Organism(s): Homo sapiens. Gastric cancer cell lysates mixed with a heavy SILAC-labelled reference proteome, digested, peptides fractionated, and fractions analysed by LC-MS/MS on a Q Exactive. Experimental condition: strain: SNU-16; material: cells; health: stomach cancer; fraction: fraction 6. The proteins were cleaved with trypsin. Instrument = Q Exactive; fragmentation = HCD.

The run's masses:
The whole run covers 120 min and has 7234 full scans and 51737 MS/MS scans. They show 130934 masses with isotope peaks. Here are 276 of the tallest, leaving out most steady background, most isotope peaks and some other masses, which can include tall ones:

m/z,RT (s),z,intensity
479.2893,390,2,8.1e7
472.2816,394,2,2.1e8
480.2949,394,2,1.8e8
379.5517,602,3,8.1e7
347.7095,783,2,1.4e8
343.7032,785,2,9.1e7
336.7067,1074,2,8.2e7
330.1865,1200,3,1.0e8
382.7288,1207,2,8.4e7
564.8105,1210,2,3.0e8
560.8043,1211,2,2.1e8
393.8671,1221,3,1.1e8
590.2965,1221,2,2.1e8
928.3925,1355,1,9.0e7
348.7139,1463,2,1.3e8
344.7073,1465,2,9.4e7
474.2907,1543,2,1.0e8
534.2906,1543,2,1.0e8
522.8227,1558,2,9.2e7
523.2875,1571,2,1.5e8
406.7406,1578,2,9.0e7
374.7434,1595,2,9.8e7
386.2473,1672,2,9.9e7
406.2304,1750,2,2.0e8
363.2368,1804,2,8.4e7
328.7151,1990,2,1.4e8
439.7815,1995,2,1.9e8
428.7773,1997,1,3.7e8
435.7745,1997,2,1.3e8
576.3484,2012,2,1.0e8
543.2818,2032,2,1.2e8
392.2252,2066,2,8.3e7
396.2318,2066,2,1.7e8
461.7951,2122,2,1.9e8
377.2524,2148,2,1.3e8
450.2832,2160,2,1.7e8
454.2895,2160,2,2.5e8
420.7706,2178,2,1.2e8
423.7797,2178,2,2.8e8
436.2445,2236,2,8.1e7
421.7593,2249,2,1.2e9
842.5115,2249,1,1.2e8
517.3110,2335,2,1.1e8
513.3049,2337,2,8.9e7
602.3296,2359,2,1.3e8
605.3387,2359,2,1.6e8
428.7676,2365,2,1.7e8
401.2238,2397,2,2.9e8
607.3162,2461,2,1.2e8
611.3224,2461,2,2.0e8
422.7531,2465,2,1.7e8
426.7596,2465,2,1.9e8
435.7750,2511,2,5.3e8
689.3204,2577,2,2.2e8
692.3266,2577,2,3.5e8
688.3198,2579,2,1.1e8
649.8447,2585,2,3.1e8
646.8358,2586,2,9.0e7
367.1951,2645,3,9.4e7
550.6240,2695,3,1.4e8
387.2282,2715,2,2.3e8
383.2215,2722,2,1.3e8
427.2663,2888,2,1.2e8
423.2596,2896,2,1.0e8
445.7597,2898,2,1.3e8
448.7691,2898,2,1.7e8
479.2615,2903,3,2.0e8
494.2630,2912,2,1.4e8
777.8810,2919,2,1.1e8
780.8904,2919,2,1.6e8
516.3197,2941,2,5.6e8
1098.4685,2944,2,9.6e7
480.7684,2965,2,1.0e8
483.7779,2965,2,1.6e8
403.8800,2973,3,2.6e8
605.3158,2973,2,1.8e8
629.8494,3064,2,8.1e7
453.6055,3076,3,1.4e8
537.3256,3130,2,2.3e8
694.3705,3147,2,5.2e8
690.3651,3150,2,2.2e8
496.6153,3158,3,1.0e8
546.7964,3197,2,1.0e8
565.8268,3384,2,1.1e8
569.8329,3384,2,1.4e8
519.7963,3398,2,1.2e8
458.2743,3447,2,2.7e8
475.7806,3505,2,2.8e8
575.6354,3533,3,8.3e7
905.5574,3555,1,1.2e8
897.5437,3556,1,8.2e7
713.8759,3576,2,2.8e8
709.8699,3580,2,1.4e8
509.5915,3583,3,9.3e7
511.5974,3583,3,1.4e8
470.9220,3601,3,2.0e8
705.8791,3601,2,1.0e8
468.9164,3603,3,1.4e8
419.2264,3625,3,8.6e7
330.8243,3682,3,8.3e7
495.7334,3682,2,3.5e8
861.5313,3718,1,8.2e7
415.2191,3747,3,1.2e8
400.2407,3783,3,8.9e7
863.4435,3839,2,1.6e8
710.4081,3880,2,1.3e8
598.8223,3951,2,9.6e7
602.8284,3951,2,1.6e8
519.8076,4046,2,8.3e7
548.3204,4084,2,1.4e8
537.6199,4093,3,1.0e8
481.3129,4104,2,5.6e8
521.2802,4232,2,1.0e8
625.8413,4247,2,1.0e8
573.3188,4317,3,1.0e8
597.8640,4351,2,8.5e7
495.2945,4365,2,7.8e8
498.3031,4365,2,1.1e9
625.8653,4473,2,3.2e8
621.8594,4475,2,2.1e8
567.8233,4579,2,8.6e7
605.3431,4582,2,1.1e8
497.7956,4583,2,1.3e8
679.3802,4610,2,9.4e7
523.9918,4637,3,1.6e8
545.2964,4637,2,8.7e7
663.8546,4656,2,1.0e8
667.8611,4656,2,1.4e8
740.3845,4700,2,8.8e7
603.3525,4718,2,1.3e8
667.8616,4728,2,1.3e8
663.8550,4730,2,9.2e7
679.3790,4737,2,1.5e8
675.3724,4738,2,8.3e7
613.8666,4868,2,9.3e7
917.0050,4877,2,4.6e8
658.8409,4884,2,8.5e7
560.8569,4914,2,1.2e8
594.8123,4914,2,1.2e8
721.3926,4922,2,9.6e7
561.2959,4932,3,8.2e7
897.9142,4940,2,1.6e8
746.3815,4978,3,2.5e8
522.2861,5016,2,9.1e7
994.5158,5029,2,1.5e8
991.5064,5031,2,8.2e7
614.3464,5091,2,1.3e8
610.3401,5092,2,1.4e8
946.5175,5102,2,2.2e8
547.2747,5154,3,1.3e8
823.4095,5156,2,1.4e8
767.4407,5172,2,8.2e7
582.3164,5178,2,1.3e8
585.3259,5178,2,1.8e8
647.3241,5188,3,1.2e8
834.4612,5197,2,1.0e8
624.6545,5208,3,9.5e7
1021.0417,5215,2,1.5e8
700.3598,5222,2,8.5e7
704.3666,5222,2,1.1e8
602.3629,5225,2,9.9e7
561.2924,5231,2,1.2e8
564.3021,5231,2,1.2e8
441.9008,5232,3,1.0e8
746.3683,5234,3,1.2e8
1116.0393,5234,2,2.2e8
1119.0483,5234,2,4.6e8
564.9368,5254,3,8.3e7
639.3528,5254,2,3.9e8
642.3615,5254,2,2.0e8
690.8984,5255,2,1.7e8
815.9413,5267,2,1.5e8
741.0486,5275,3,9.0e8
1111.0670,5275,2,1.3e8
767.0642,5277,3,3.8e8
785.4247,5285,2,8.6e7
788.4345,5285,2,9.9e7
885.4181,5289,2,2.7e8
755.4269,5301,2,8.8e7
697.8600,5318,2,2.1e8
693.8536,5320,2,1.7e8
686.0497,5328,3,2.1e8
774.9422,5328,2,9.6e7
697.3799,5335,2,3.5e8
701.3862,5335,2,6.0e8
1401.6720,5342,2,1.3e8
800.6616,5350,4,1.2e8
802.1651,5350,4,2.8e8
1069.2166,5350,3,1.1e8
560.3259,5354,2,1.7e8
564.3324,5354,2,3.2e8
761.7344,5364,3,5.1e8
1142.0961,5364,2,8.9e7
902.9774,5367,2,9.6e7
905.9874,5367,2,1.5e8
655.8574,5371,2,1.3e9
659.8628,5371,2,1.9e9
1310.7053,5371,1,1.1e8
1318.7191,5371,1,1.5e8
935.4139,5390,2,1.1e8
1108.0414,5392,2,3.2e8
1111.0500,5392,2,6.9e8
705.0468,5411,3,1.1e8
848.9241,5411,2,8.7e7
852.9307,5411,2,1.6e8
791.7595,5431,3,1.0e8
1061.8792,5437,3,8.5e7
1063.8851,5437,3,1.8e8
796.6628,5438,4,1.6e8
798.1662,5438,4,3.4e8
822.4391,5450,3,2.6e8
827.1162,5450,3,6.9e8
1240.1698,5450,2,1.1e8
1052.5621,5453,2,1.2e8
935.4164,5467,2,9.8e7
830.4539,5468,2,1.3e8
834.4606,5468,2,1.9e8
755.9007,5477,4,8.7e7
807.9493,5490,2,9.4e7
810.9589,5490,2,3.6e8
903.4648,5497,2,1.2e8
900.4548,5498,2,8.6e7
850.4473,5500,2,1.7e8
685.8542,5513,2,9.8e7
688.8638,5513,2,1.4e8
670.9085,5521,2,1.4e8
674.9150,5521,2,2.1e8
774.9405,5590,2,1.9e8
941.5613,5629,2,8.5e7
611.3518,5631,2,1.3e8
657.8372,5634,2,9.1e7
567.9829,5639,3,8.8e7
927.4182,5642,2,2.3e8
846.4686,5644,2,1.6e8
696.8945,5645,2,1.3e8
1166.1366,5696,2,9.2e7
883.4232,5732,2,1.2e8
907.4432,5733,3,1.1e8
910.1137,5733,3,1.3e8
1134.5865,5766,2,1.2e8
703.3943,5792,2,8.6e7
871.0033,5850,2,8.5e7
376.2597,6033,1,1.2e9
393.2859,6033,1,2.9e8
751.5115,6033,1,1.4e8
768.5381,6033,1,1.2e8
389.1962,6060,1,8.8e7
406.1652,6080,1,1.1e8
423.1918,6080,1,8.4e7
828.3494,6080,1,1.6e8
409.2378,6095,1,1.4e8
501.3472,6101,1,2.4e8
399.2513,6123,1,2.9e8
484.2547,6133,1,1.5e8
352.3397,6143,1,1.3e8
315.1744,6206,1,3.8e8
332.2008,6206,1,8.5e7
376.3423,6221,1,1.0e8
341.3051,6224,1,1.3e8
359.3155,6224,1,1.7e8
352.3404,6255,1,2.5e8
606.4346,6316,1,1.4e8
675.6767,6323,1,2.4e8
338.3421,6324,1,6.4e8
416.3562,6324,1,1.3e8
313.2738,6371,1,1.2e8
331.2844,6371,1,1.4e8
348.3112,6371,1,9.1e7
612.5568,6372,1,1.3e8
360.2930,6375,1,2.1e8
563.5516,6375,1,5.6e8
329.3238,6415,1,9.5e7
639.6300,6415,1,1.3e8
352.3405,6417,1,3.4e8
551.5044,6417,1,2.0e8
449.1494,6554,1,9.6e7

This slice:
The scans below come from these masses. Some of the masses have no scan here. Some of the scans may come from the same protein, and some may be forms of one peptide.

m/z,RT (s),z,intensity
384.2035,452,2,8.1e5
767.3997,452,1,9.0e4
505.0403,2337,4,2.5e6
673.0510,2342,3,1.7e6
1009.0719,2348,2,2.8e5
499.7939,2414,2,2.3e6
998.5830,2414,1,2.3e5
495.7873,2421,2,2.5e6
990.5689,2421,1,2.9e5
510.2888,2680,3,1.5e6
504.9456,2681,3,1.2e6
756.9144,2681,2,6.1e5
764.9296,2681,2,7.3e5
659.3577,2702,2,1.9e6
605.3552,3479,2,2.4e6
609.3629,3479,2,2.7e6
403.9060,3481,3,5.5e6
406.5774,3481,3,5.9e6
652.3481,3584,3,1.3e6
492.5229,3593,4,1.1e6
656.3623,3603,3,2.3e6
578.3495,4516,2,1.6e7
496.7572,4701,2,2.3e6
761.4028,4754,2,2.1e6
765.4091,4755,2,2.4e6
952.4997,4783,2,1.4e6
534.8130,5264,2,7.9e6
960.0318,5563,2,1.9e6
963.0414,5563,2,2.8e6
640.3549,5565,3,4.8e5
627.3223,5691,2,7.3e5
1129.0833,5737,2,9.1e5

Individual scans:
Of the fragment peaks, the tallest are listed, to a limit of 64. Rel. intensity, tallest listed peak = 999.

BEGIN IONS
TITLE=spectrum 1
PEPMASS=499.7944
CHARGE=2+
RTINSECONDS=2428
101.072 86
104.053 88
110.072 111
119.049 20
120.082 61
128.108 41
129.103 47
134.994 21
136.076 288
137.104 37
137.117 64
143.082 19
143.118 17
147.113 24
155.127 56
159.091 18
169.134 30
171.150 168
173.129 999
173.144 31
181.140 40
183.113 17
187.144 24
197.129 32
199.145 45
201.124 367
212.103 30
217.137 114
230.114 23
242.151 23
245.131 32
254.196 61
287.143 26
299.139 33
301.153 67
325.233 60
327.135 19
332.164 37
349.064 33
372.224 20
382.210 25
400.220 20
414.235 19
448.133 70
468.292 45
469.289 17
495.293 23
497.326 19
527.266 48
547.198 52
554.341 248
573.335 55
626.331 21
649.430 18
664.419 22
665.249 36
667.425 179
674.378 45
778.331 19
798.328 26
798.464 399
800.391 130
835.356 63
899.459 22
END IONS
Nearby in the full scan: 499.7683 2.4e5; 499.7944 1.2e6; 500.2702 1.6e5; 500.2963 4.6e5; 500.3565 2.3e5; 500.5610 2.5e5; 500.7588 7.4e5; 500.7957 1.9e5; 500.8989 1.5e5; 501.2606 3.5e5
Top hit: TVMLGTAAVK(+8)
Estimated probability: 99%
Other contenders: n/a
Protein: Ras-related protein Rab-25 (RAB25, P57735)
Fragment assignments:
155.127: y1 +K(+8)
254.196: y2 +V
325.233: y3 +A
497.326: y5 +TA
554.341: y6 +G
667.425: y7 +L
798.464: y8 +M
201.124: b2 +TV
332.164: b3 +M
137.117: y1-18
183.113: b2-18
173.129: a2
143.082: int. AA
212.103: int. GTA-18
217.137: int. ML-28
230.114: int. GTA
242.151: int. AAV
245.131: int. ML
301.153: int. GTAA
104.053: M immonium

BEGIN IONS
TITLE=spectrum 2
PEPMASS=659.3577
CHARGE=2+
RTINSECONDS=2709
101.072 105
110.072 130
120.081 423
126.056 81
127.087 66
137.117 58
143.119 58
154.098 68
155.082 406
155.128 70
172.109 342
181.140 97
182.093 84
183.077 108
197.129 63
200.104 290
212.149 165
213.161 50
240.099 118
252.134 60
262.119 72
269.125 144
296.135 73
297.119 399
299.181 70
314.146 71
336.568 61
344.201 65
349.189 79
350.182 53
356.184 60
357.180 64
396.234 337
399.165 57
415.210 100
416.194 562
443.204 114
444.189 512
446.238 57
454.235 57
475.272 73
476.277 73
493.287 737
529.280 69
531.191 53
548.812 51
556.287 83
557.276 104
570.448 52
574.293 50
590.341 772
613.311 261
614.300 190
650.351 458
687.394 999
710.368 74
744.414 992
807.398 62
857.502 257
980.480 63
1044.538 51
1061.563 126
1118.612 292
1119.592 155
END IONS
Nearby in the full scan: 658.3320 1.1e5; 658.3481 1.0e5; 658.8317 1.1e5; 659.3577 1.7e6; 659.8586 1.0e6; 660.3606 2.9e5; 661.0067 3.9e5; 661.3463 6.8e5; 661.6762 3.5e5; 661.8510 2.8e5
Top hit: QAGGFLGPPPPSGK(+8)
Estimated probability: 99%
Other contenders: n/a
Protein: Calcium load-activated calcium channel (TMCO1, Q9UM00)
Fragment assignments:
155.128: y1 +K(+8)
212.149: y2 +G
299.181: y3 +S
396.234: y4 +P
493.287: y5 +P
590.341: y6 +P
687.394: y7 +P
344.201: y7^2+
744.414: y8 +G
857.502: y9 +L
1118.612: y12 +GGF
200.104: b2 +QA
314.146: b4 +GG
137.117: y1-18
475.272: y5-18
182.093: b2-18
183.077: b2-17
240.099: b3-17
296.135: b4-18
297.119: b4-17
443.204: b5-18
444.189: b5-17
556.287: b6-18
557.276: b6-17
613.311: b7-18
614.300: b7-17
710.368: b8-18
101.072: a1
172.109: a2
650.351: prec-18^2+
127.087: int. GP-28
155.082: int. GP
252.134: int. GPP
262.119: int. GGF
349.189: int. GPPP
120.081: F immonium

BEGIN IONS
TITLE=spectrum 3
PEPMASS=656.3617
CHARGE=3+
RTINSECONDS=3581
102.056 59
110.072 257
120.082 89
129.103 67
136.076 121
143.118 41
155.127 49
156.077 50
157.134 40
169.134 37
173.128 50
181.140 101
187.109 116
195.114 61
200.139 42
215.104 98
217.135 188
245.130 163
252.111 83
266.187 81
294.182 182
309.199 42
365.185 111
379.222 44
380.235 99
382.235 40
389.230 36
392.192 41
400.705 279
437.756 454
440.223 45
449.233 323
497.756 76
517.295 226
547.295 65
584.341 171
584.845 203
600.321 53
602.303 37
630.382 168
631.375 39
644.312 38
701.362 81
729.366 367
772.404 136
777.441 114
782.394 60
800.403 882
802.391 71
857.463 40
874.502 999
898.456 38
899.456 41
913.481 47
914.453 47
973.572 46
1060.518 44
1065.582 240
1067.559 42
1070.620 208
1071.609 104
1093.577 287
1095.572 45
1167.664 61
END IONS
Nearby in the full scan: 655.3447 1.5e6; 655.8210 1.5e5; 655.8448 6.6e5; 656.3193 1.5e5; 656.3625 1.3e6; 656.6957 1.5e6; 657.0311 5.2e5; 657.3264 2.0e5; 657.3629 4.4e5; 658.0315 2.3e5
Top hit: R(+6)PPENEAPPVPFLHAQR(+6)
Estimated probability: 99%
Other contenders: n/a
Protein: GPI-anchor transamidase component PIGT (PIGT, Q969N2)
Fragment assignments:
181.140: y1 +R(+6)
309.199: y2 +Q
380.235: y3 +A
517.295: y4 +H
630.382: y5 +L
777.441: y6 +F
389.230: y6^2+
874.502: y7 +P
437.756: y7^2+
973.572: y8 +V
1070.620: y9 +P
1167.664: y10 +P
584.341: y10^2+
600.321: b5
729.366: b6 +E
365.185: b6^2+
800.403: b7 +A
400.705: b7^2+
449.233: b8^2+ +P
497.756: b9^2+ +P
1093.577: b10 +V
547.295: b10^2+
782.394: b7-18
392.192: b7-17^2+
440.223: b8-18^2+
772.404: a7
1065.582: a10
195.114: int. PP
217.135: int. PF-28
245.130: int. PF
294.182: int. PPV
102.056: E immonium
110.072: H immonium
120.082: F immonium
584.845: y10^2+ iso1

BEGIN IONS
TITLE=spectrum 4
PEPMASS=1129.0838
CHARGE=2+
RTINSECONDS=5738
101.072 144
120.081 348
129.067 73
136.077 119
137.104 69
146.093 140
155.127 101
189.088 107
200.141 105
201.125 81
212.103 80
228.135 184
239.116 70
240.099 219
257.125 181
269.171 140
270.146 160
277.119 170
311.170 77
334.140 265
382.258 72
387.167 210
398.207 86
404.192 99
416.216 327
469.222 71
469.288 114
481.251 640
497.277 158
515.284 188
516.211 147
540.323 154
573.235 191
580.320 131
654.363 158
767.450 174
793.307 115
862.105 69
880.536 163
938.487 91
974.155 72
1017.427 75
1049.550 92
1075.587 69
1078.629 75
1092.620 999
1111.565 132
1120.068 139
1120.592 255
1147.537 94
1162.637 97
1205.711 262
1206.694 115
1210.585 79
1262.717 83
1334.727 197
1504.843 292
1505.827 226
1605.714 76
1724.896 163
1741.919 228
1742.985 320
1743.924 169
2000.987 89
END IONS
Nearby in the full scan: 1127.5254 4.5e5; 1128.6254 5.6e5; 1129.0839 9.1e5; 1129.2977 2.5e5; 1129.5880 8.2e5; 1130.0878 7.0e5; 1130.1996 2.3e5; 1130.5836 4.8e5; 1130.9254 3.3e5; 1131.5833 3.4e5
Top hit: QQFEGYGLEIPDILNASNLK(+8)
Estimated probability: 99%
Other contenders: n/a
Protein: Translation machinery-associated protein 16 (TMA16, Q96EY4)
Fragment assignments:
155.127: y1 +K(+8)
382.258: y3 +NL
469.288: y4 +S
540.323: y5 +A
654.363: y6 +N
767.450: y7 +L
880.536: y8 +I
1092.620: y10 +PD
1205.711: y11 +I
1334.727: y12 +E
1504.843: y14 +GL
257.125: b2 +QQ
404.192: b3 +F
1075.587: y10-17
239.116: b2-18
240.099: b2-17
387.167: b3-17
516.211: b4-17
573.235: b5-17
793.307: b7-17
1147.537: b10-18
101.072: a1
1120.068: prec-18^2+
1120.592: prec-17^2+
200.141: int. LN-28
228.135: int. LN
277.119: int. FE
334.140: int. FEG
120.081: F immonium
136.077: Y immonium

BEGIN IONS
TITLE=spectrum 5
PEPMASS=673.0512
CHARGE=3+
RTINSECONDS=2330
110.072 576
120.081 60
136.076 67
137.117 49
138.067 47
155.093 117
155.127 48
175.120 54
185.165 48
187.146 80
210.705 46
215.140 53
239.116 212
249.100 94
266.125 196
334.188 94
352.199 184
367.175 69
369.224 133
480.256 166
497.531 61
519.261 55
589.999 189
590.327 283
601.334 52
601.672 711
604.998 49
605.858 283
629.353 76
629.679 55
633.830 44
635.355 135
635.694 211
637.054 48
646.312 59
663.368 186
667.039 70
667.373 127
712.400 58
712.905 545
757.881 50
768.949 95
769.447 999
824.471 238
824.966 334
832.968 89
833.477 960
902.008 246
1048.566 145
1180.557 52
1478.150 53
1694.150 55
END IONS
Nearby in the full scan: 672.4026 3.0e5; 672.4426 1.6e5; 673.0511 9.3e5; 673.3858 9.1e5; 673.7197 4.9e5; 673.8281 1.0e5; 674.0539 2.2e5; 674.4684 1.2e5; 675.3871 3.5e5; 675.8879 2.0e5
Top hit: ITHQIVDR(+6)PGQQTSVIGR(+6)
Estimated probability: 90%
Other contenders: n/a
Protein: Pescadillo homolog (PES1, O00541)
Fragment assignments:
605.858: y11^2+
663.368: y12^2+ +D
712.905: y13^2+ +V
769.447: y14^2+ +I
833.477: y15^2+ +Q
902.008: y16^2+ +H
601.672: y16^3+
635.355: y17^3+ +T
215.140: b2 +IT
352.199: b3 +H
480.256: b4 +Q
824.471: y15-18^2+
824.966: y15-17^2+
334.188: b3-18
187.146: a2
667.373: prec-17^3+
239.116: int. TH
266.125: int. HQ
367.175: int. THQ
110.072: H immonium
635.694: y17^3+ iso1

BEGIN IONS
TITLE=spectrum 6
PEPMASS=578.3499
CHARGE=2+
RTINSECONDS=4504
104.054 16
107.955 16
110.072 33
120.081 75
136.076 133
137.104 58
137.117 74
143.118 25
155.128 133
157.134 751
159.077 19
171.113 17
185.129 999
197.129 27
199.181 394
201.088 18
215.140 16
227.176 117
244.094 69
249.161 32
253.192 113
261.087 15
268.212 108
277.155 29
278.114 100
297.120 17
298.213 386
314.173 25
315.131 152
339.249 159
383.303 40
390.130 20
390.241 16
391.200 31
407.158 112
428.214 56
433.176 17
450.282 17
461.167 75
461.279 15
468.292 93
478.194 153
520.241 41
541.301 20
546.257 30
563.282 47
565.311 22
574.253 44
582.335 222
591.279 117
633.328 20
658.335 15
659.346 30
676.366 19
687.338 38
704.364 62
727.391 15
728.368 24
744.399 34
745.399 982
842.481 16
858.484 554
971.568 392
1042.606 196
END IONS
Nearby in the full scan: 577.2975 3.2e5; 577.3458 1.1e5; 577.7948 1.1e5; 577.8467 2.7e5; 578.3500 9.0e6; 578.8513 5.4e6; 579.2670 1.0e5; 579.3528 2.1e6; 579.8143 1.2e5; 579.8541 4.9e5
Top hit: unassigned

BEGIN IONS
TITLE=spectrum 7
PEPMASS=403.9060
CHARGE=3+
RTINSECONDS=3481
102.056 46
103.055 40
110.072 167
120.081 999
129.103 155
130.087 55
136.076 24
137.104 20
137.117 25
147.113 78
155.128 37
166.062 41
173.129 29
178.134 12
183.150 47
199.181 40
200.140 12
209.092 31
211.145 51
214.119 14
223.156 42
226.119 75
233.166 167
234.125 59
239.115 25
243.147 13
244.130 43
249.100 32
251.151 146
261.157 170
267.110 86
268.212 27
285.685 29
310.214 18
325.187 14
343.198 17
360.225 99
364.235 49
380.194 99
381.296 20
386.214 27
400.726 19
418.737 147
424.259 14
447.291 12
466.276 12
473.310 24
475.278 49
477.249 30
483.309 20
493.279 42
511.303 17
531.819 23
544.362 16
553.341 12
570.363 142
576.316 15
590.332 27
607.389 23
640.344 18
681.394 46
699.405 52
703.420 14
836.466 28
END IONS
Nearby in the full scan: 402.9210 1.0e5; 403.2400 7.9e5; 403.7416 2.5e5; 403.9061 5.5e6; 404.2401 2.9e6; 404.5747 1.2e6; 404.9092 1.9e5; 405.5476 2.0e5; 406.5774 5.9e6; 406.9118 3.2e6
Top hit: FLLHEPIVNK
Estimated probability: 99%
Other contenders: n/a
Protein: Pescadillo homolog (PES1, O00541)
Fragment assignments:
147.113: y1 +K
360.225: y3 +VN
473.310: y4 +I
570.363: y5 +P
285.685: y5^2+
699.405: y6 +E
836.466: y7 +H
418.737: y7^2+
531.819: y9^2+ +LL
261.157: b2 +FL
511.303: b4 +LH
640.344: b5 +E
475.278: b8^2+ +PIV
129.103: y1-18
130.087: y1-17
244.130: y2-17
343.198: y3-17
553.341: y5-17
681.394: y6-18
243.147: b2-18
466.276: b8-18^2+
233.166: a2
483.309: a4
183.150: int. PI-28
211.145: int. PI
214.119: int. VN
223.156: int. LH-28
239.115: int. HE-28
249.100: int. HE-18
251.151: int. LH
267.110: int. HE
310.214: int. PIV
364.235: int. LLH
380.194: int. LHE
424.259: int. PIVN
477.249: int. LHEP
493.279: int. LLHE
102.056: E immonium
110.072: H immonium
120.081: F immonium

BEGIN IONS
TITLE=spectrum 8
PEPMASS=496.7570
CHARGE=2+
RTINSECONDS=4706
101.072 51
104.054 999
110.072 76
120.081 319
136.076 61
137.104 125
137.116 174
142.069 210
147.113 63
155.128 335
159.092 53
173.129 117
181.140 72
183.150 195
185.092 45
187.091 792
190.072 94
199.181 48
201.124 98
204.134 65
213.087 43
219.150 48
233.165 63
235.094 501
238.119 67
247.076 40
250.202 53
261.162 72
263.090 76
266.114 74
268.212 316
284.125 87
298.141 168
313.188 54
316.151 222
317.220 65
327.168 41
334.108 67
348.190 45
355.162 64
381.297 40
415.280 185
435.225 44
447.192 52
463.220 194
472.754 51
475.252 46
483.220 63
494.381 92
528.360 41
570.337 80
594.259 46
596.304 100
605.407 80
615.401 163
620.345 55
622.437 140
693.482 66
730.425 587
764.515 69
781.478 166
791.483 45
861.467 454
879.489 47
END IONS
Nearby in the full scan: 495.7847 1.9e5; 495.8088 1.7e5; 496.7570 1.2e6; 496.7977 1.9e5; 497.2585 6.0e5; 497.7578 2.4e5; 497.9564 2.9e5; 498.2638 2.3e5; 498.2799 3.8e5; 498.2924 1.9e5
Top hit: MMDSLFLK(+8)
Estimated probability: 99%
Other contenders: n/a
Protein: U3 small nucleolar ribonucleoprotein protein MPP10 (MPHOSPH10, O00566)
Fragment assignments:
155.128: y1 +K(+8)
268.212: y2 +L
415.280: y3 +F
528.360: y4 +L
615.401: y5 +S
730.425: y6 +D
861.467: y7 +M
263.090: b2 +MM
137.116: y1-18
250.202: y2-18
235.094: a2
173.129: int. SL-28
201.124: int. SL
233.165: int. LF-28
247.076: int. MD
261.162: int. LF
298.141: int. DSL-18
316.151: int. DSL
334.108: int. MDS
348.190: int. SLF
447.192: int. MDSL
463.220: int. DSLF
104.054: M immonium
120.081: F immonium

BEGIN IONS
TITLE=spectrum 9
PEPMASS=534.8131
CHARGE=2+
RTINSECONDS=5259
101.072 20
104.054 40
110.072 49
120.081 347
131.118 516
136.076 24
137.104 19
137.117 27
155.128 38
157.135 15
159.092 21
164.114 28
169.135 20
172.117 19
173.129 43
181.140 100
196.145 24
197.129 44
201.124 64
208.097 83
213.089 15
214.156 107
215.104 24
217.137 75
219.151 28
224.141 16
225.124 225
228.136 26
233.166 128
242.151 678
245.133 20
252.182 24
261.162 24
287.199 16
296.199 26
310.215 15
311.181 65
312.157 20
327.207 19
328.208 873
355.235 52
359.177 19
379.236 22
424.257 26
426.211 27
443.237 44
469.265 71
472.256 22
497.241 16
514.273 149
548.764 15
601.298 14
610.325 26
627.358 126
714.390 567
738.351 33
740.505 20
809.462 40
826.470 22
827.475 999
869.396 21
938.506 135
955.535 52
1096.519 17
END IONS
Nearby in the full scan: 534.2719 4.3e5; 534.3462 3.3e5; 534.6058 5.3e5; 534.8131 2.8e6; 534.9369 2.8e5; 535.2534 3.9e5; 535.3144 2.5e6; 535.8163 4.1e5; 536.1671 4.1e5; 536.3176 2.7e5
Top hit: LQLSLADFR(+6)
Estimated probability: 99%
Other contenders: n/a
Protein: Pescadillo homolog (PES1, O00541)
Fragment assignments:
181.140: y1 +R(+6)
328.208: y2 +F
443.237: y3 +D
514.273: y4 +A
627.358: y5 +L
714.390: y6 +S
827.475: y7 +L
955.535: y8 +Q
242.151: b2 +LQ
355.235: b3 +L
164.114: y1-17
311.181: y2-17
426.211: y3-17
809.462: y7-18
938.506: y8-17
469.265: y8-18^2+
224.141: b2-18
225.124: b2-17
424.257: b4-18
214.156: a2
173.129: int. LS-28
201.124: int. LS
101.072: Q immonium
120.081: F immonium

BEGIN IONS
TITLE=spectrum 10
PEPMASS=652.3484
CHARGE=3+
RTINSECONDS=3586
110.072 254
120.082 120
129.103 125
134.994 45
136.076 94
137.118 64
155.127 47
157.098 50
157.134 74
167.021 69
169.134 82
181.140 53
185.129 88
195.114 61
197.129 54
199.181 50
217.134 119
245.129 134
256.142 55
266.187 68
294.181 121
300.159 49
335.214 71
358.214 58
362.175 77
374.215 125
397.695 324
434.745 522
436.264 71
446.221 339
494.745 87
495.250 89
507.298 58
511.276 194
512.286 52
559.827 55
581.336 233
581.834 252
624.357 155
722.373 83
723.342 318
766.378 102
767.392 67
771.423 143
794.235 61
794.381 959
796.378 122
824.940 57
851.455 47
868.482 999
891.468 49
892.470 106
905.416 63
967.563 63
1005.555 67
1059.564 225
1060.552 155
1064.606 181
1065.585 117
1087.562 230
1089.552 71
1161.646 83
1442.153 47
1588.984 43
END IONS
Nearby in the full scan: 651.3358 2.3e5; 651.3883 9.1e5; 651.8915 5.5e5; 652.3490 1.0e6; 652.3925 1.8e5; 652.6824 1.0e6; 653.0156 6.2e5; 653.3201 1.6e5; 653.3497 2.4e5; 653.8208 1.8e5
Top hit: RPPENEAPPVPFLHAQR
Estimated probability: 99%
Other contenders: n/a
Protein: GPI-anchor transamidase component PIGT (PIGT, Q969N2)
Fragment assignments:
374.215: y3 +AQR
511.276: y4 +H
256.142: y4^2+
624.357: y5 +L
771.423: y6 +F
868.482: y7 +P
434.745: y7^2+
967.563: y8 +V
1064.606: y9 +P
1161.646: y10 +P
581.336: y10^2+
851.455: y15^2+
723.342: b6
362.175: b6^2+
794.381: b7 +A
397.695: b7^2+
446.221: b8^2+ +P
494.745: b9^2+ +P
1087.562: b10 +V
891.468: y16-17^2+
1059.564: a10
169.134: int. PV-28
195.114: int. PP
197.129: int. PV
217.134: int. PF-28
245.129: int. PF
294.181: int. PPV
358.214: int. PFL
110.072: H immonium
120.082: F immonium
495.250: b9^2+ iso1
581.834: y10^2+ iso1

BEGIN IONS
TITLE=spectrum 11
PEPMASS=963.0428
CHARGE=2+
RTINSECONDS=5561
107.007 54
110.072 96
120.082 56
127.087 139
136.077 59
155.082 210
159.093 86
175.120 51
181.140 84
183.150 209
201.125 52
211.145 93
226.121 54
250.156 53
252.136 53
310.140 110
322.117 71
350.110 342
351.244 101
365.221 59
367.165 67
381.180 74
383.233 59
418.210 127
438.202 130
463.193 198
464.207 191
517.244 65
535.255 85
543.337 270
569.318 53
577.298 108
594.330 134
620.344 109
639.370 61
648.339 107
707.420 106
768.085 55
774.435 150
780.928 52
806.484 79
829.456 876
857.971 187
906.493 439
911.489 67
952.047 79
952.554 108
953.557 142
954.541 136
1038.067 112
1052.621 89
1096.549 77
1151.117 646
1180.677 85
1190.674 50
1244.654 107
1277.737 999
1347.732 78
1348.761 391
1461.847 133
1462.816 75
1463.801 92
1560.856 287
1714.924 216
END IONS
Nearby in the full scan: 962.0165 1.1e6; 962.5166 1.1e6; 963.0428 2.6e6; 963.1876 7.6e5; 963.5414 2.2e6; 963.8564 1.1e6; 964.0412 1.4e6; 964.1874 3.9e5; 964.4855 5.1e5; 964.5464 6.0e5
Top hit: LPGPPDAPGAVFVLGGEGLR(+6)
Estimated probability: 90%
Other contenders: n/a
Protein: Chronophin (PDXP, Q96GD0)
Fragment assignments:
181.140: y1 +R(+6)
351.244: y3 +GL
594.330: y6 +GGE
707.420: y7 +L
806.484: y8 +V
953.557: y9 +F
1052.621: y10 +V
1180.677: y12 +GA
1277.737: y13 +P
639.370: y13^2+
1348.761: y14 +A
1463.801: y15 +D
1560.856: y16 +P
780.928: y16^2+
829.456: y17^2+ +P
1714.924: y18 +G
857.971: y18^2+
906.493: y19^2+ +P
211.145: b2 +LP
365.221: b4 +GP
577.298: b6 +PD
648.339: b7 +A
250.156: b3-18
183.150: a2
620.344: a7
127.087: int. PG-28
155.082: int. PG
226.121: int. APG
252.136: int. PGP
310.140: int. PPD
367.165: int. GPPD
381.180: int. PPDA
438.202: int. PDAPG
535.255: int. PGPPDA
120.082: F immonium

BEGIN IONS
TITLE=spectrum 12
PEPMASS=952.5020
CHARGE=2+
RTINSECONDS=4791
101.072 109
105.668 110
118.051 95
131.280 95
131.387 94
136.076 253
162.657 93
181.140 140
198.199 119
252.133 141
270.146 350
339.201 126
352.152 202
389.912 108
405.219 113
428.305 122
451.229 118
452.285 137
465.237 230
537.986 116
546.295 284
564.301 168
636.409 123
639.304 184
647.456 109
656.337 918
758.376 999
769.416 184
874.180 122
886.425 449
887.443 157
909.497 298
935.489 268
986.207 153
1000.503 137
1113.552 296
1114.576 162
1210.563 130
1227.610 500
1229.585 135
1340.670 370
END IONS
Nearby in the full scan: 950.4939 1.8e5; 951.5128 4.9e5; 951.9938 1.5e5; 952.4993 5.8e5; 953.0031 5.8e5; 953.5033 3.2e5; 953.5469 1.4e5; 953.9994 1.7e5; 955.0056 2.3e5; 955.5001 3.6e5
Top hit: VTSYIINNLQPDTTYR(+6)
Estimated probability: 90%
Other contenders: n/a
Protein: Fibronectin type-III domain-containing protein 3A (FNDC3A, Q9Y2H6)
Fragment assignments:
181.140: y1 +R(+6)
546.295: y4 +TTY
758.376: y6 +PD
886.425: y7 +Q
1113.552: y9 +NL
1227.610: y10 +N
1340.670: y11 +I
564.301: b5
1210.563: y10-17
270.146: b3-18
339.201: int. LQP
101.072: Q immonium
136.076: Y immonium

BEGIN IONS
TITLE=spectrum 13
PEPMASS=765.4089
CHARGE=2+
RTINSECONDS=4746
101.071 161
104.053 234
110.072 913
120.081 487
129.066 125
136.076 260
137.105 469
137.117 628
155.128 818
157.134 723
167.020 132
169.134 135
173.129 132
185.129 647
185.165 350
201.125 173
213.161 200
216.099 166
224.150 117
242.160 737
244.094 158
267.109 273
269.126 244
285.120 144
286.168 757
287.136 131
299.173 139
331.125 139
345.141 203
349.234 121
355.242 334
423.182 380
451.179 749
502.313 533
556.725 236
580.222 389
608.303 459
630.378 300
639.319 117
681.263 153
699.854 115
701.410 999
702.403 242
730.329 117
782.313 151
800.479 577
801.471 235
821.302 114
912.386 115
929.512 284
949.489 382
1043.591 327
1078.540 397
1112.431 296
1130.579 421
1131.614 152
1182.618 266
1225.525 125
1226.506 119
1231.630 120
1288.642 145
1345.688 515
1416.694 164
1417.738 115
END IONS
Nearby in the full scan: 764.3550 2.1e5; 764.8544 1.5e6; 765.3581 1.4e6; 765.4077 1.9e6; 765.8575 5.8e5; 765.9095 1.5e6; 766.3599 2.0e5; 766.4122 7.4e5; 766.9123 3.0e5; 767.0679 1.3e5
Top hit: IAGGTSNEVAQFLSK(+8)
Estimated probability: 99%
Other contenders: n/a
Protein: Epithelial splicing regulatory protein 1 (ESRP1, Q6NXG1)
Fragment assignments:
155.128: y1 +K(+8)
242.160: y2 +S
355.242: y3 +L
502.313: y4 +F
630.378: y5 +Q
701.410: y6 +A
800.479: y7 +V
929.512: y8 +E
1130.579: y10 +SN
1231.630: y11 +T
1345.688: y13 +GG
1416.694: y14 +A
185.129: b2 +IA
299.173: b4 +GG
730.329: b8
1288.642: b13
137.117: y1-18
224.150: y2-18
699.854: y14-18^2+
157.134: a2
129.066: int. AG
173.129: int. LS-28
201.125: int. LS
216.099: int. GGT
244.094: int. NE
287.136: int. AGGT
331.125: int. SNE
101.071: Q immonium
120.081: F immonium

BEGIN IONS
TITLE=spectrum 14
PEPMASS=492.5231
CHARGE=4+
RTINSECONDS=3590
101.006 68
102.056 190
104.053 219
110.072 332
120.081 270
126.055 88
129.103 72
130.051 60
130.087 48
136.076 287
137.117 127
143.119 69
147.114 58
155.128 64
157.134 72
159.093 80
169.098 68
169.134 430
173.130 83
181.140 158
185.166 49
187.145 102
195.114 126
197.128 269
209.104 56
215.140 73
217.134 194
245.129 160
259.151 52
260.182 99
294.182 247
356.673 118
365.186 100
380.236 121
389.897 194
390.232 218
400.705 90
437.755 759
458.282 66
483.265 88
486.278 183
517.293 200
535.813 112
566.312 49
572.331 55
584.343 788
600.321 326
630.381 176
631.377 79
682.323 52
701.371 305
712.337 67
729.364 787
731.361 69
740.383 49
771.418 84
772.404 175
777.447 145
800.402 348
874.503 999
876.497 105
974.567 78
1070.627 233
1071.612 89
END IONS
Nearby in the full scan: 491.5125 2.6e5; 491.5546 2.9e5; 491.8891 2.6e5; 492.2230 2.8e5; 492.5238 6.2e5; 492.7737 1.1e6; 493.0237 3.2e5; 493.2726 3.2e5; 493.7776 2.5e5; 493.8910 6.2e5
Same neutral mass as scan 3, in a different charge state and at about the same time. Recurring here: that scan's y3, y4, y5, y6, y7, y7^2+, y9 and y10^2+.
Top hit: R(+6)PPENEAPPVPFLHAQR(+6)
Estimated probability: 99%
Other contenders: n/a
Protein: GPI-anchor transamidase component PIGT (PIGT, Q969N2)
Fragment assignments:
181.140: y1 +R(+6)
380.236: y3 +AQ
517.293: y4 +H
259.151: y4^2+
630.381: y5 +L
777.447: y6 +F
874.503: y7 +P
437.755: y7^2+
1070.627: y9 +PV
535.813: y9^2+
584.343: y10^2+ +P
389.897: y10^3+
260.182: b2 +R(+6)P
486.278: b4 +PE
600.321: b5 +N
729.364: b6 +E
365.186: b6^2+
800.402: b7 +A
400.705: b7^2+
712.337: b6-17
356.673: b6-17^2+
458.282: a4
701.371: a6
772.404: a7
169.098: int. AP
169.134: int. PV-28
195.114: int. PP
197.128: int. PV
209.104: int. HA
217.134: int. PF-28
245.129: int. PF
294.182: int. PPV
566.312: int. PFLHA
102.056: E immonium
110.072: H immonium
120.081: F immonium
390.232: y10^3+ iso1

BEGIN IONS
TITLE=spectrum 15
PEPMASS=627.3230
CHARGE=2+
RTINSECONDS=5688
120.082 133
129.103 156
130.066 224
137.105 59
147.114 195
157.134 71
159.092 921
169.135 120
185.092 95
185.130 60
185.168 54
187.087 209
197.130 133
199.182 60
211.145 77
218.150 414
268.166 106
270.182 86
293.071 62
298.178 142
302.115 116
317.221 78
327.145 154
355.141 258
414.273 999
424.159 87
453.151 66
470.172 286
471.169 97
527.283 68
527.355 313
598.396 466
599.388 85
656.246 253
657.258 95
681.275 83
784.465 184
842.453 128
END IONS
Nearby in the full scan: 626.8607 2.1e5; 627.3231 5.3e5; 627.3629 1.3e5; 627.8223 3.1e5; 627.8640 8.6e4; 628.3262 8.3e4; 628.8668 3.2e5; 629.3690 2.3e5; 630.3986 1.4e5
Top hit: (pyro)-QGWDWALPVAK
Estimated probability: 99%
Other contenders: n/a
Protein: Transmembrane protein 161A (TMEM161A, Q9NX61)
Fragment assignments:
147.114: y1 +K
218.150: y2 +A
317.221: y3 +V
414.273: y4 +P
527.355: y5 +L
598.396: y6 +A
784.465: y7 +W
355.141: b3 +(pyro)-QGW
470.172: b4 +D
656.246: b5 +W
129.103: y1-18
327.145: a3
157.134: int. AL-28
169.135: int. PV-28
185.130: int. AL
197.130: int. PV
211.145: int. LP
268.166: int. PVA
302.115: int. WD
159.092: W immonium

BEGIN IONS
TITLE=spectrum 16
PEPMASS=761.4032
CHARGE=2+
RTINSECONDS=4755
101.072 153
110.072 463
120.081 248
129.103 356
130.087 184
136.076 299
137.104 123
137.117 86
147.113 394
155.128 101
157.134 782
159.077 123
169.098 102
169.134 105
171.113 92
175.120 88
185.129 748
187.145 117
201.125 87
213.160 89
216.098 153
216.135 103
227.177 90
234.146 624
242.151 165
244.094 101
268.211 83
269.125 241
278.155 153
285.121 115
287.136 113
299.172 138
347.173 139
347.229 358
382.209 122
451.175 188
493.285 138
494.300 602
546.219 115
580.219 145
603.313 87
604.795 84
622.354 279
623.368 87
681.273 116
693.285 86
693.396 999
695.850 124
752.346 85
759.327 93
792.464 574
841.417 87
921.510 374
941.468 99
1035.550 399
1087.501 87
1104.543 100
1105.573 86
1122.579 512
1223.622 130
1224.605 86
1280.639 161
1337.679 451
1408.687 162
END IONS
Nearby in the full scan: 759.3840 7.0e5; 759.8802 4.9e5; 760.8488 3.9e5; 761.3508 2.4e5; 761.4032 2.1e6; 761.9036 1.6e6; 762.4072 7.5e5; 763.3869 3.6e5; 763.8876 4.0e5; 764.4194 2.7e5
Compared with scan 13, this peptide measures about 8.01 Da lighter. Shared peaks include that scan's b2 and b4. Shifted by that mass: scan 13's y1 to 147.113, y2 to 234.146, y3 to 347.229, y4 to 494.300, y5 to 622.354.
Top hit: IAGGTSNEVAQFLSK
Estimated probability: 99%
Other contenders: n/a
Protein: Epithelial splicing regulatory protein 1 (ESRP1, Q6NXG1)
Fragment assignments:
147.113: y1 +K
234.146: y2 +S
347.229: y3 +L
494.300: y4 +F
622.354: y5 +Q
693.396: y6 +A
792.464: y7 +V
921.510: y8 +E
1035.550: y9 +N
1122.579: y10 +S
1223.622: y11 +T
1280.639: y12 +G
1337.679: y13 +G
1408.687: y14 +A
185.129: b2 +IA
242.151: b3 +G
299.172: b4 +G
129.103: y1-18
130.087: y1-17
216.135: y2-18
1105.573: y10-17
603.313: y11-18^2+
695.850: y14-18^2+
382.209: b5-18
157.134: a2
159.077: int. GT
171.113: int. VA
201.125: int. LS
216.098: int. GGT
244.094: int. NE
287.136: int. AGGT
347.173: int. AQF
101.072: Q immonium
120.081: F immonium

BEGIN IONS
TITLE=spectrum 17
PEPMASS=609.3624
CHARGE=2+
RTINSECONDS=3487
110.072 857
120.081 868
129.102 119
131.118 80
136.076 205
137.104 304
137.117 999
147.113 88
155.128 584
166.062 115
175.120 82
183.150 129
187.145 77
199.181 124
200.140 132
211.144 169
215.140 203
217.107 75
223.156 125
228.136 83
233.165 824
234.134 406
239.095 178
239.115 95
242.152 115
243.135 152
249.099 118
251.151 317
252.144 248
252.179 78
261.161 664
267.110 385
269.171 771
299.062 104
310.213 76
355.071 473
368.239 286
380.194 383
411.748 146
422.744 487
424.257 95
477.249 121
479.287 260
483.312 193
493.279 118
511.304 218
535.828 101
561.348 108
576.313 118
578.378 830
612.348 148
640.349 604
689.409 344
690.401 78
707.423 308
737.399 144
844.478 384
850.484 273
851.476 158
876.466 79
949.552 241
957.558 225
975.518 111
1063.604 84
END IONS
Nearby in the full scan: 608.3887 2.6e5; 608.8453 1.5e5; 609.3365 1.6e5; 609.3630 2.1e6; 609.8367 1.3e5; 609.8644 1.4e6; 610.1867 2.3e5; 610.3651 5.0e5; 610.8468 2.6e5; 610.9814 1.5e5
Relative to scan 7, this peptide measures about 8.01 Da heavier. The peaks in common include that scan's b2, b4 and b5. Moved by the same mass: that scan's y1 to 155.128, y3 to 368.239, y5 to 578.378, y6 to 707.423, y7 to 844.478.
Top hit: FLLHEPIVNK(+8)
Estimated probability: 99%
Other contenders: n/a
Protein: Pescadillo homolog (PES1, O00541)
Fragment assignments:
155.128: y1 +K(+8)
269.171: y2 +N
368.239: y3 +V
578.378: y5 +PI
707.423: y6 +E
844.478: y7 +H
422.744: y7^2+
957.558: y8 +L
479.287: y8^2+
535.828: y9^2+ +L
261.161: b2 +FL
511.304: b4 +LH
640.349: b5 +E
737.399: b6 +P
850.484: b7 +I
949.552: b8 +V
1063.604: b9 +N
137.117: y1-18
252.144: y2-17
561.348: y5-17
689.409: y6-18
690.401: y6-17
233.165: a2
483.312: a4
612.348: a5
183.150: int. PI-28
211.144: int. PI
223.156: int. LH-28
239.115: int. HE-28
249.099: int. HE-18
251.151: int. LH
267.110: int. HE
310.213: int. PIV
380.194: int. LHE
424.257: int. PIVN
477.249: int. LHEP
493.279: int. LLHE
110.072: H immonium
120.081: F immonium

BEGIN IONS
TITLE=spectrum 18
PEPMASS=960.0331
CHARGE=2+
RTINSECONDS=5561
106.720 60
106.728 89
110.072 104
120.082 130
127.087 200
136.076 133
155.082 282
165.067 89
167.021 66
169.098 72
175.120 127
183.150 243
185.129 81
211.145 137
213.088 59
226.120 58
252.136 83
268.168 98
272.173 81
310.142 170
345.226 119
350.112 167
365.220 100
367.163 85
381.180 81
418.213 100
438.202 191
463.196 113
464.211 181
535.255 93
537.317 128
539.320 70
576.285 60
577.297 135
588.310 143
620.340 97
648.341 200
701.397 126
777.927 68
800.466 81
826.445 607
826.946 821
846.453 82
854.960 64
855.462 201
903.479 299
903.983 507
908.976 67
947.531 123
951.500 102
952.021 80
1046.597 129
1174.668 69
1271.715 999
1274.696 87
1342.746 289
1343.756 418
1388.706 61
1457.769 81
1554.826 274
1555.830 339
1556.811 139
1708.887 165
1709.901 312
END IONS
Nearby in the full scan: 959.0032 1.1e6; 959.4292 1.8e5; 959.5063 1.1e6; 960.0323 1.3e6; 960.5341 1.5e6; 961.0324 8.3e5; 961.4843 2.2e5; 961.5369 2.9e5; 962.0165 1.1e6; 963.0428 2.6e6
Against scan 11, the neutral mass is about 6.02 Da lighter. The peaks in common include scan 11's b2, b4, b6 and b7. Shifted by that mass: that scan's y1 to 175.120, y3 to 345.226, y6 to 588.310, y7 to 701.397, y8 to 800.466.
Top hit: LPGPPDAPGAVFVLGGEGLR
Estimated probability: 90%
Other contenders: n/a
Protein: Chronophin (PDXP, Q96GD0)
Fragment assignments:
175.120: y1 +R
345.226: y3 +GL
588.310: y6 +GGE
701.397: y7 +L
800.466: y8 +V
947.531: y9 +F
1046.597: y10 +V
1174.668: y12 +GA
1271.715: y13 +P
1342.746: y14 +A
1457.769: y15 +D
1554.826: y16 +P
777.927: y16^2+
826.445: y17^2+ +P
1708.887: y18 +G
854.960: y18^2+
903.479: y19^2+ +P
211.145: b2 +LP
268.168: b3 +G
365.220: b4 +P
577.297: b6 +PD
648.341: b7 +A
846.453: y18-17^2+
1556.811: b17-18
183.150: a2
620.340: a7
951.500: prec-17^2+
127.087: int. PG-28
155.082: int. PG
169.098: int. AP
213.088: int. PD
226.120: int. APG
252.136: int. PGP
310.142: int. PPD
367.163: int. GPPD
381.180: int. PPDA
438.202: int. PDAPG
535.255: int. PGPPDA
120.082: F immonium
826.946: y17^2+ iso1
903.983: y19^2+ iso1
1343.756: y14 iso1
1555.830: y16 iso1
1709.901: y18 iso1

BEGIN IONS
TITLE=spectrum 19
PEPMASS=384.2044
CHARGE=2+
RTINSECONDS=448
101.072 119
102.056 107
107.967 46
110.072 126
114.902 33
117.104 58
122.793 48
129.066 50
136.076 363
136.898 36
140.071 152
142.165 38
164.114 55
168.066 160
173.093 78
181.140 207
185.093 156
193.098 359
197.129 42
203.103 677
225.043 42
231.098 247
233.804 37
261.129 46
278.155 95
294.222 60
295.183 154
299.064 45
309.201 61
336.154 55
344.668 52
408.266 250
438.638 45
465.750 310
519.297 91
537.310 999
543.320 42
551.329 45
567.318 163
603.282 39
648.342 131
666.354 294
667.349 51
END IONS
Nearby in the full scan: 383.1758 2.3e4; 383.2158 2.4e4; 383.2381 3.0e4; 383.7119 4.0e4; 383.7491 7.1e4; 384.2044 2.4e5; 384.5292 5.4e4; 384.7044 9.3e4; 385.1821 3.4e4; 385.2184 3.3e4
Top hit: TEEAVGR(+6)
Estimated probability: 98%
Other contenders: n/a
Protein: Serine/threonine-protein phosphatase 6 regulatory subunit 2 (PPP6R2, O75170)
Fragment assignments:
181.140: y1 +R(+6)
408.266: y4 +AVG
537.310: y5 +E
666.354: y6 +E
231.098: b2 +TE
164.114: y1-17
519.297: y5-18
648.342: y6-18
203.103: a2
102.056: E immonium

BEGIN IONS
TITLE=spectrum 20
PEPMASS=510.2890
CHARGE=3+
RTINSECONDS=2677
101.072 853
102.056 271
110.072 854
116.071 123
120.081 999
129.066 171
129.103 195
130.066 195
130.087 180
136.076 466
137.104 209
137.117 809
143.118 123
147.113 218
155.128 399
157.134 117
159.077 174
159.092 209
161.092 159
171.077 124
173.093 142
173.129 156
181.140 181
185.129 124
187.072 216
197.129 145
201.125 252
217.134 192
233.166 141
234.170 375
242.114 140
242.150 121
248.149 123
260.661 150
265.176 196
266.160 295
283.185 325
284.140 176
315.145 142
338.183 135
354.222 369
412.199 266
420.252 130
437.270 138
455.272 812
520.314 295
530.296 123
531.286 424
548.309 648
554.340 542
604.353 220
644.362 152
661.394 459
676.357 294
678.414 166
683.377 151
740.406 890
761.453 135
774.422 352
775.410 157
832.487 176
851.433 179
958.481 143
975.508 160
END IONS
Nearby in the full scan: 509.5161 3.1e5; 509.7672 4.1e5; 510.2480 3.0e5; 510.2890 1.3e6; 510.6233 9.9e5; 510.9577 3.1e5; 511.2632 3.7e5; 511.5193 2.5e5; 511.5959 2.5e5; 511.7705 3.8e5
Top hit: K(+8)PWQLQGEVTAQK(+8)
Estimated probability: 99%
Other contenders: n/a
Protein: U3 small nucleolar ribonucleoprotein protein MPP10 (MPHOSPH10, O00566)
Fragment assignments:
155.128: y1 +K(+8)
283.185: y2 +Q
354.222: y3 +A
455.272: y4 +T
554.340: y5 +V
683.377: y6 +E
740.406: y7 +G
234.170: b2 +K(+8)P
420.252: b3 +W
548.309: b4 +Q
661.394: b5 +L
975.508: b8 +QGE
137.117: y1-18
265.176: y2-18
266.160: y2-17
851.433: y8-17
530.296: b4-18
531.286: b4-17
644.362: b5-17
958.481: b8-17
520.314: a4
412.199: int. PWQ
101.072: Q immonium
102.056: E immonium
159.092: W immonium

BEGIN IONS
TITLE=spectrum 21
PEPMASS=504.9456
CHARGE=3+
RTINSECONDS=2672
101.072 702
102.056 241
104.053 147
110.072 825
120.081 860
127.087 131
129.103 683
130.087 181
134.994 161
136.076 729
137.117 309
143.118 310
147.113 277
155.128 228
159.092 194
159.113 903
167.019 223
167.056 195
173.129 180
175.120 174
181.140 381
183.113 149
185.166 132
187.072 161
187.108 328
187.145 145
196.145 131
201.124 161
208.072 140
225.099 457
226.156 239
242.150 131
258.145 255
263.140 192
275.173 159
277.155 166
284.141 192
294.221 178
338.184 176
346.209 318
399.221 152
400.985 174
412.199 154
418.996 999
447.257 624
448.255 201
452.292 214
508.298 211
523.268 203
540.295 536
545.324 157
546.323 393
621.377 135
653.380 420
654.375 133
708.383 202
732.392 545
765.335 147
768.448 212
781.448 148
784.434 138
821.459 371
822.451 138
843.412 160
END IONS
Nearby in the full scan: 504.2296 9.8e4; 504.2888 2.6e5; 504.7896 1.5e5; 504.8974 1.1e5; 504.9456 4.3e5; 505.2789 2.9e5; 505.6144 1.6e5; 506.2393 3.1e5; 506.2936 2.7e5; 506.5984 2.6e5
Top hit: KPWQLQGEVTAQK
Estimated probability: 99%
Other contenders: n/a
Protein: U3 small nucleolar ribonucleoprotein protein MPP10 (MPHOSPH10, O00566)
Fragment assignments:
147.113: y1 +K
275.173: y2 +Q
346.209: y3 +A
447.257: y4 +T
546.323: y5 +V
338.184: y6^2+ +E
732.392: y7 +G
226.156: b2 +KP
540.295: b4 +WQ
653.380: b5 +L
129.103: y1-18
130.087: y1-17
258.145: y2-17
523.268: b4-17
412.199: int. PWQ
101.072: Q immonium
102.056: E immonium
159.092: W immonium

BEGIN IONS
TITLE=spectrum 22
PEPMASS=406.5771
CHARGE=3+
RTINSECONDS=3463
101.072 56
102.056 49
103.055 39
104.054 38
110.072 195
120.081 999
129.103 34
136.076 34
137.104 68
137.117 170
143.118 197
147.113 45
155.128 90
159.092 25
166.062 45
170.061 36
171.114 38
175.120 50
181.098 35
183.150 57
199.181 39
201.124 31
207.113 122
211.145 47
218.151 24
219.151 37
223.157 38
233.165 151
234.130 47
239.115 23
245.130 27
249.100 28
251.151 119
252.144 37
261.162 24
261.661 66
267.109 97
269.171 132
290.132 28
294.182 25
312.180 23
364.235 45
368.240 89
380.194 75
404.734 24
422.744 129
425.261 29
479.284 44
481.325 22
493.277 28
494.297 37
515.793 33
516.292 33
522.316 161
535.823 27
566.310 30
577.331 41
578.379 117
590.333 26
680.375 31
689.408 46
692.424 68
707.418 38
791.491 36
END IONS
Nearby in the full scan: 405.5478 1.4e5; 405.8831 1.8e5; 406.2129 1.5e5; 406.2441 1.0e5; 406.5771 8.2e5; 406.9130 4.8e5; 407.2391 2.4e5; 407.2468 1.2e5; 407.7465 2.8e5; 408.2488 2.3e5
The same neutral mass as scan 17, in a different charge state and at about the same time. Shared peaks include that scan's y1, y2, y3, y5, y6, y7^2+, y8^2+ and y9^2+.
Top hit: FLLHEPIVNK(+8)
Estimated probability: 99%
Other contenders: n/a
Protein: Pescadillo homolog (PES1, O00541)
Fragment assignments:
155.128: y1 +K(+8)
269.171: y2 +N
368.240: y3 +V
481.325: y4 +I
578.379: y5 +P
707.418: y6 +E
422.744: y7^2+ +H
479.284: y8^2+ +L
535.823: y9^2+ +L
261.162: b2 +FL
137.117: y1-18
252.144: y2-17
689.408: y6-18
233.165: a2
183.150: int. PI-28
211.145: int. PI
223.157: int. LH-28
239.115: int. HE-28
249.100: int. HE-18
251.151: int. LH
267.109: int. HE
364.235: int. LLH
380.194: int. LHE
493.277: int. LLHE
102.056: E immonium
110.072: H immonium
120.081: F immonium

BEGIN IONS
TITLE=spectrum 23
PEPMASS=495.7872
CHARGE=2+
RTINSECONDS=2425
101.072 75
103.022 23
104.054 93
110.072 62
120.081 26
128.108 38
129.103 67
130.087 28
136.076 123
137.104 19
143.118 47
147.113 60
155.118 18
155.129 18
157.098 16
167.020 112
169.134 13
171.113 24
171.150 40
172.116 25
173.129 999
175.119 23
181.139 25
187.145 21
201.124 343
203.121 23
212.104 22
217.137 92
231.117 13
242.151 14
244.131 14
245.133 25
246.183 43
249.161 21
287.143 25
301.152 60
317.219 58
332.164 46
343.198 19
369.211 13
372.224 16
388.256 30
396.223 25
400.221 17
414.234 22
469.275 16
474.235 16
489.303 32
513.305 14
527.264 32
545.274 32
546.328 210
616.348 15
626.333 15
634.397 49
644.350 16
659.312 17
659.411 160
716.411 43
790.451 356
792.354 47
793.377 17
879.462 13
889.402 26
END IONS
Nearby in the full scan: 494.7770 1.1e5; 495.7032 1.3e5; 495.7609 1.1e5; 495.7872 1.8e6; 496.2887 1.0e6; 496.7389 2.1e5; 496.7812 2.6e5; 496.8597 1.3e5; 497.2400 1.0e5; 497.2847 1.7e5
Relative to scan 1, the neutral mass is about 8.01 Da lighter. Shared peaks include that scan's b2 and b3. Moved by the same mass: scan 1's y1 to 147.113, y2 to 246.183, y3 to 317.219, y5 to 489.303, y6 to 546.328.
Top hit: TVMLGTAAVK
Estimated probability: 99%
Other contenders: n/a
Protein: Ras-related protein Rab-25 (RAB25, P57735)
Fragment assignments:
147.113: y1 +K
246.183: y2 +V
317.219: y3 +A
388.256: y4 +A
489.303: y5 +T
546.328: y6 +G
659.411: y7 +L
790.451: y8 +M
201.124: b2 +TV
332.164: b3 +M
129.103: y1-18
130.087: y1-17
173.129: a2
143.118: int. LG-28
171.113: int. LG
203.121: int. VM-28
217.137: int. ML-28
231.117: int. VM
242.151: int. AAV
244.131: int. TAA
245.133: int. ML
301.152: int. GTAA
343.198: int. LGTA
104.054: M immonium

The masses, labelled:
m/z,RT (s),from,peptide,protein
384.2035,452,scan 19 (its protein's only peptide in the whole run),TEEAVGR(+6),PPP6R2 (rests on one peptide)
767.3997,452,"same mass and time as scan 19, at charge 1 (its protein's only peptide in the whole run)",TEEAVGR(+6),PPP6R2 (rests on one peptide)
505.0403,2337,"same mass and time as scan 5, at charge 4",ITHQIVDR(+6)PGQQTSVIGR(+6),PES1
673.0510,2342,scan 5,ITHQIVDR(+6)PGQQTSVIGR(+6),PES1
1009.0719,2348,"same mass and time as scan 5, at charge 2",ITHQIVDR(+6)PGQQTSVIGR(+6),PES1
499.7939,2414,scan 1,TVMLGTAAVK(+8),RAB25
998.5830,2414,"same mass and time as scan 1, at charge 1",TVMLGTAAVK(+8),RAB25
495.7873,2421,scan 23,TVMLGTAAVK,RAB25
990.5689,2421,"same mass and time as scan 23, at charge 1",TVMLGTAAVK,RAB25
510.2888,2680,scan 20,K(+8)PWQLQGEVTAQK(+8),MPHOSPH10
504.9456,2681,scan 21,KPWQLQGEVTAQK,MPHOSPH10
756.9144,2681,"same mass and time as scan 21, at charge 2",KPWQLQGEVTAQK,MPHOSPH10
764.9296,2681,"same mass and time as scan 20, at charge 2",K(+8)PWQLQGEVTAQK(+8),MPHOSPH10
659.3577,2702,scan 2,QAGGFLGPPPPSGK(+8),TMCO1
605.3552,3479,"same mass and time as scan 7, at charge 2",FLLHEPIVNK,PES1
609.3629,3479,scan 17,FLLHEPIVNK(+8),PES1
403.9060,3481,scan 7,FLLHEPIVNK,PES1
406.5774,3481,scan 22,FLLHEPIVNK(+8),PES1
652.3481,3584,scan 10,RPPENEAPPVPFLHAQR,PIGT
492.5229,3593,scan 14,R(+6)PPENEAPPVPFLHAQR(+6),PIGT
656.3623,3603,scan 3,R(+6)PPENEAPPVPFLHAQR(+6),PIGT
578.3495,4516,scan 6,unassigned,-
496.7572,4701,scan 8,MMDSLFLK(+8),MPHOSPH10
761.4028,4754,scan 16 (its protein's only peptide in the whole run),IAGGTSNEVAQFLSK,ESRP1 (rests on one peptide)
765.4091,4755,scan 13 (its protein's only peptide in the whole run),IAGGTSNEVAQFLSK(+8),ESRP1 (rests on one peptide)
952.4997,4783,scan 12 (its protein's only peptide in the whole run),VTSYIINNLQPDTTYR(+6),FNDC3A (rests on one peptide)
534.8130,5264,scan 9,LQLSLADFR(+6),PES1
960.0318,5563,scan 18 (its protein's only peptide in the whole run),LPGPPDAPGAVFVLGGEGLR,PDXP (rests on one peptide)
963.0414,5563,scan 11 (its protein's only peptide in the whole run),LPGPPDAPGAVFVLGGEGLR(+6),PDXP (rests on one peptide)
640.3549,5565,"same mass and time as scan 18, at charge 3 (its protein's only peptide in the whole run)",LPGPPDAPGAVFVLGGEGLR,PDXP (rests on one peptide)
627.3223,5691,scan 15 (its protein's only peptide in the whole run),(pyro)-QGWDWALPVAK,TMEM161A (rests on one peptide)
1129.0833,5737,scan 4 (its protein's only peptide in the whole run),QQFEGYGLEIPDILNASNLK(+8),TMA16 (rests on one peptide)

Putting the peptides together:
- Scans 5, 7, 9, 17 and 22: 3 peptides of Pescadillo homolog (PES1, O00541). These scans cover residues 27-35, 72-81 and 373-390 of its 588 residues.
- Scans 8, 20 and 21: 2 peptides of U3 small nucleolar ribonucleoprotein protein MPP10 (MPHOSPH10, O00566). These scans cover residues 382-394 and 499-506 of its 681 residues.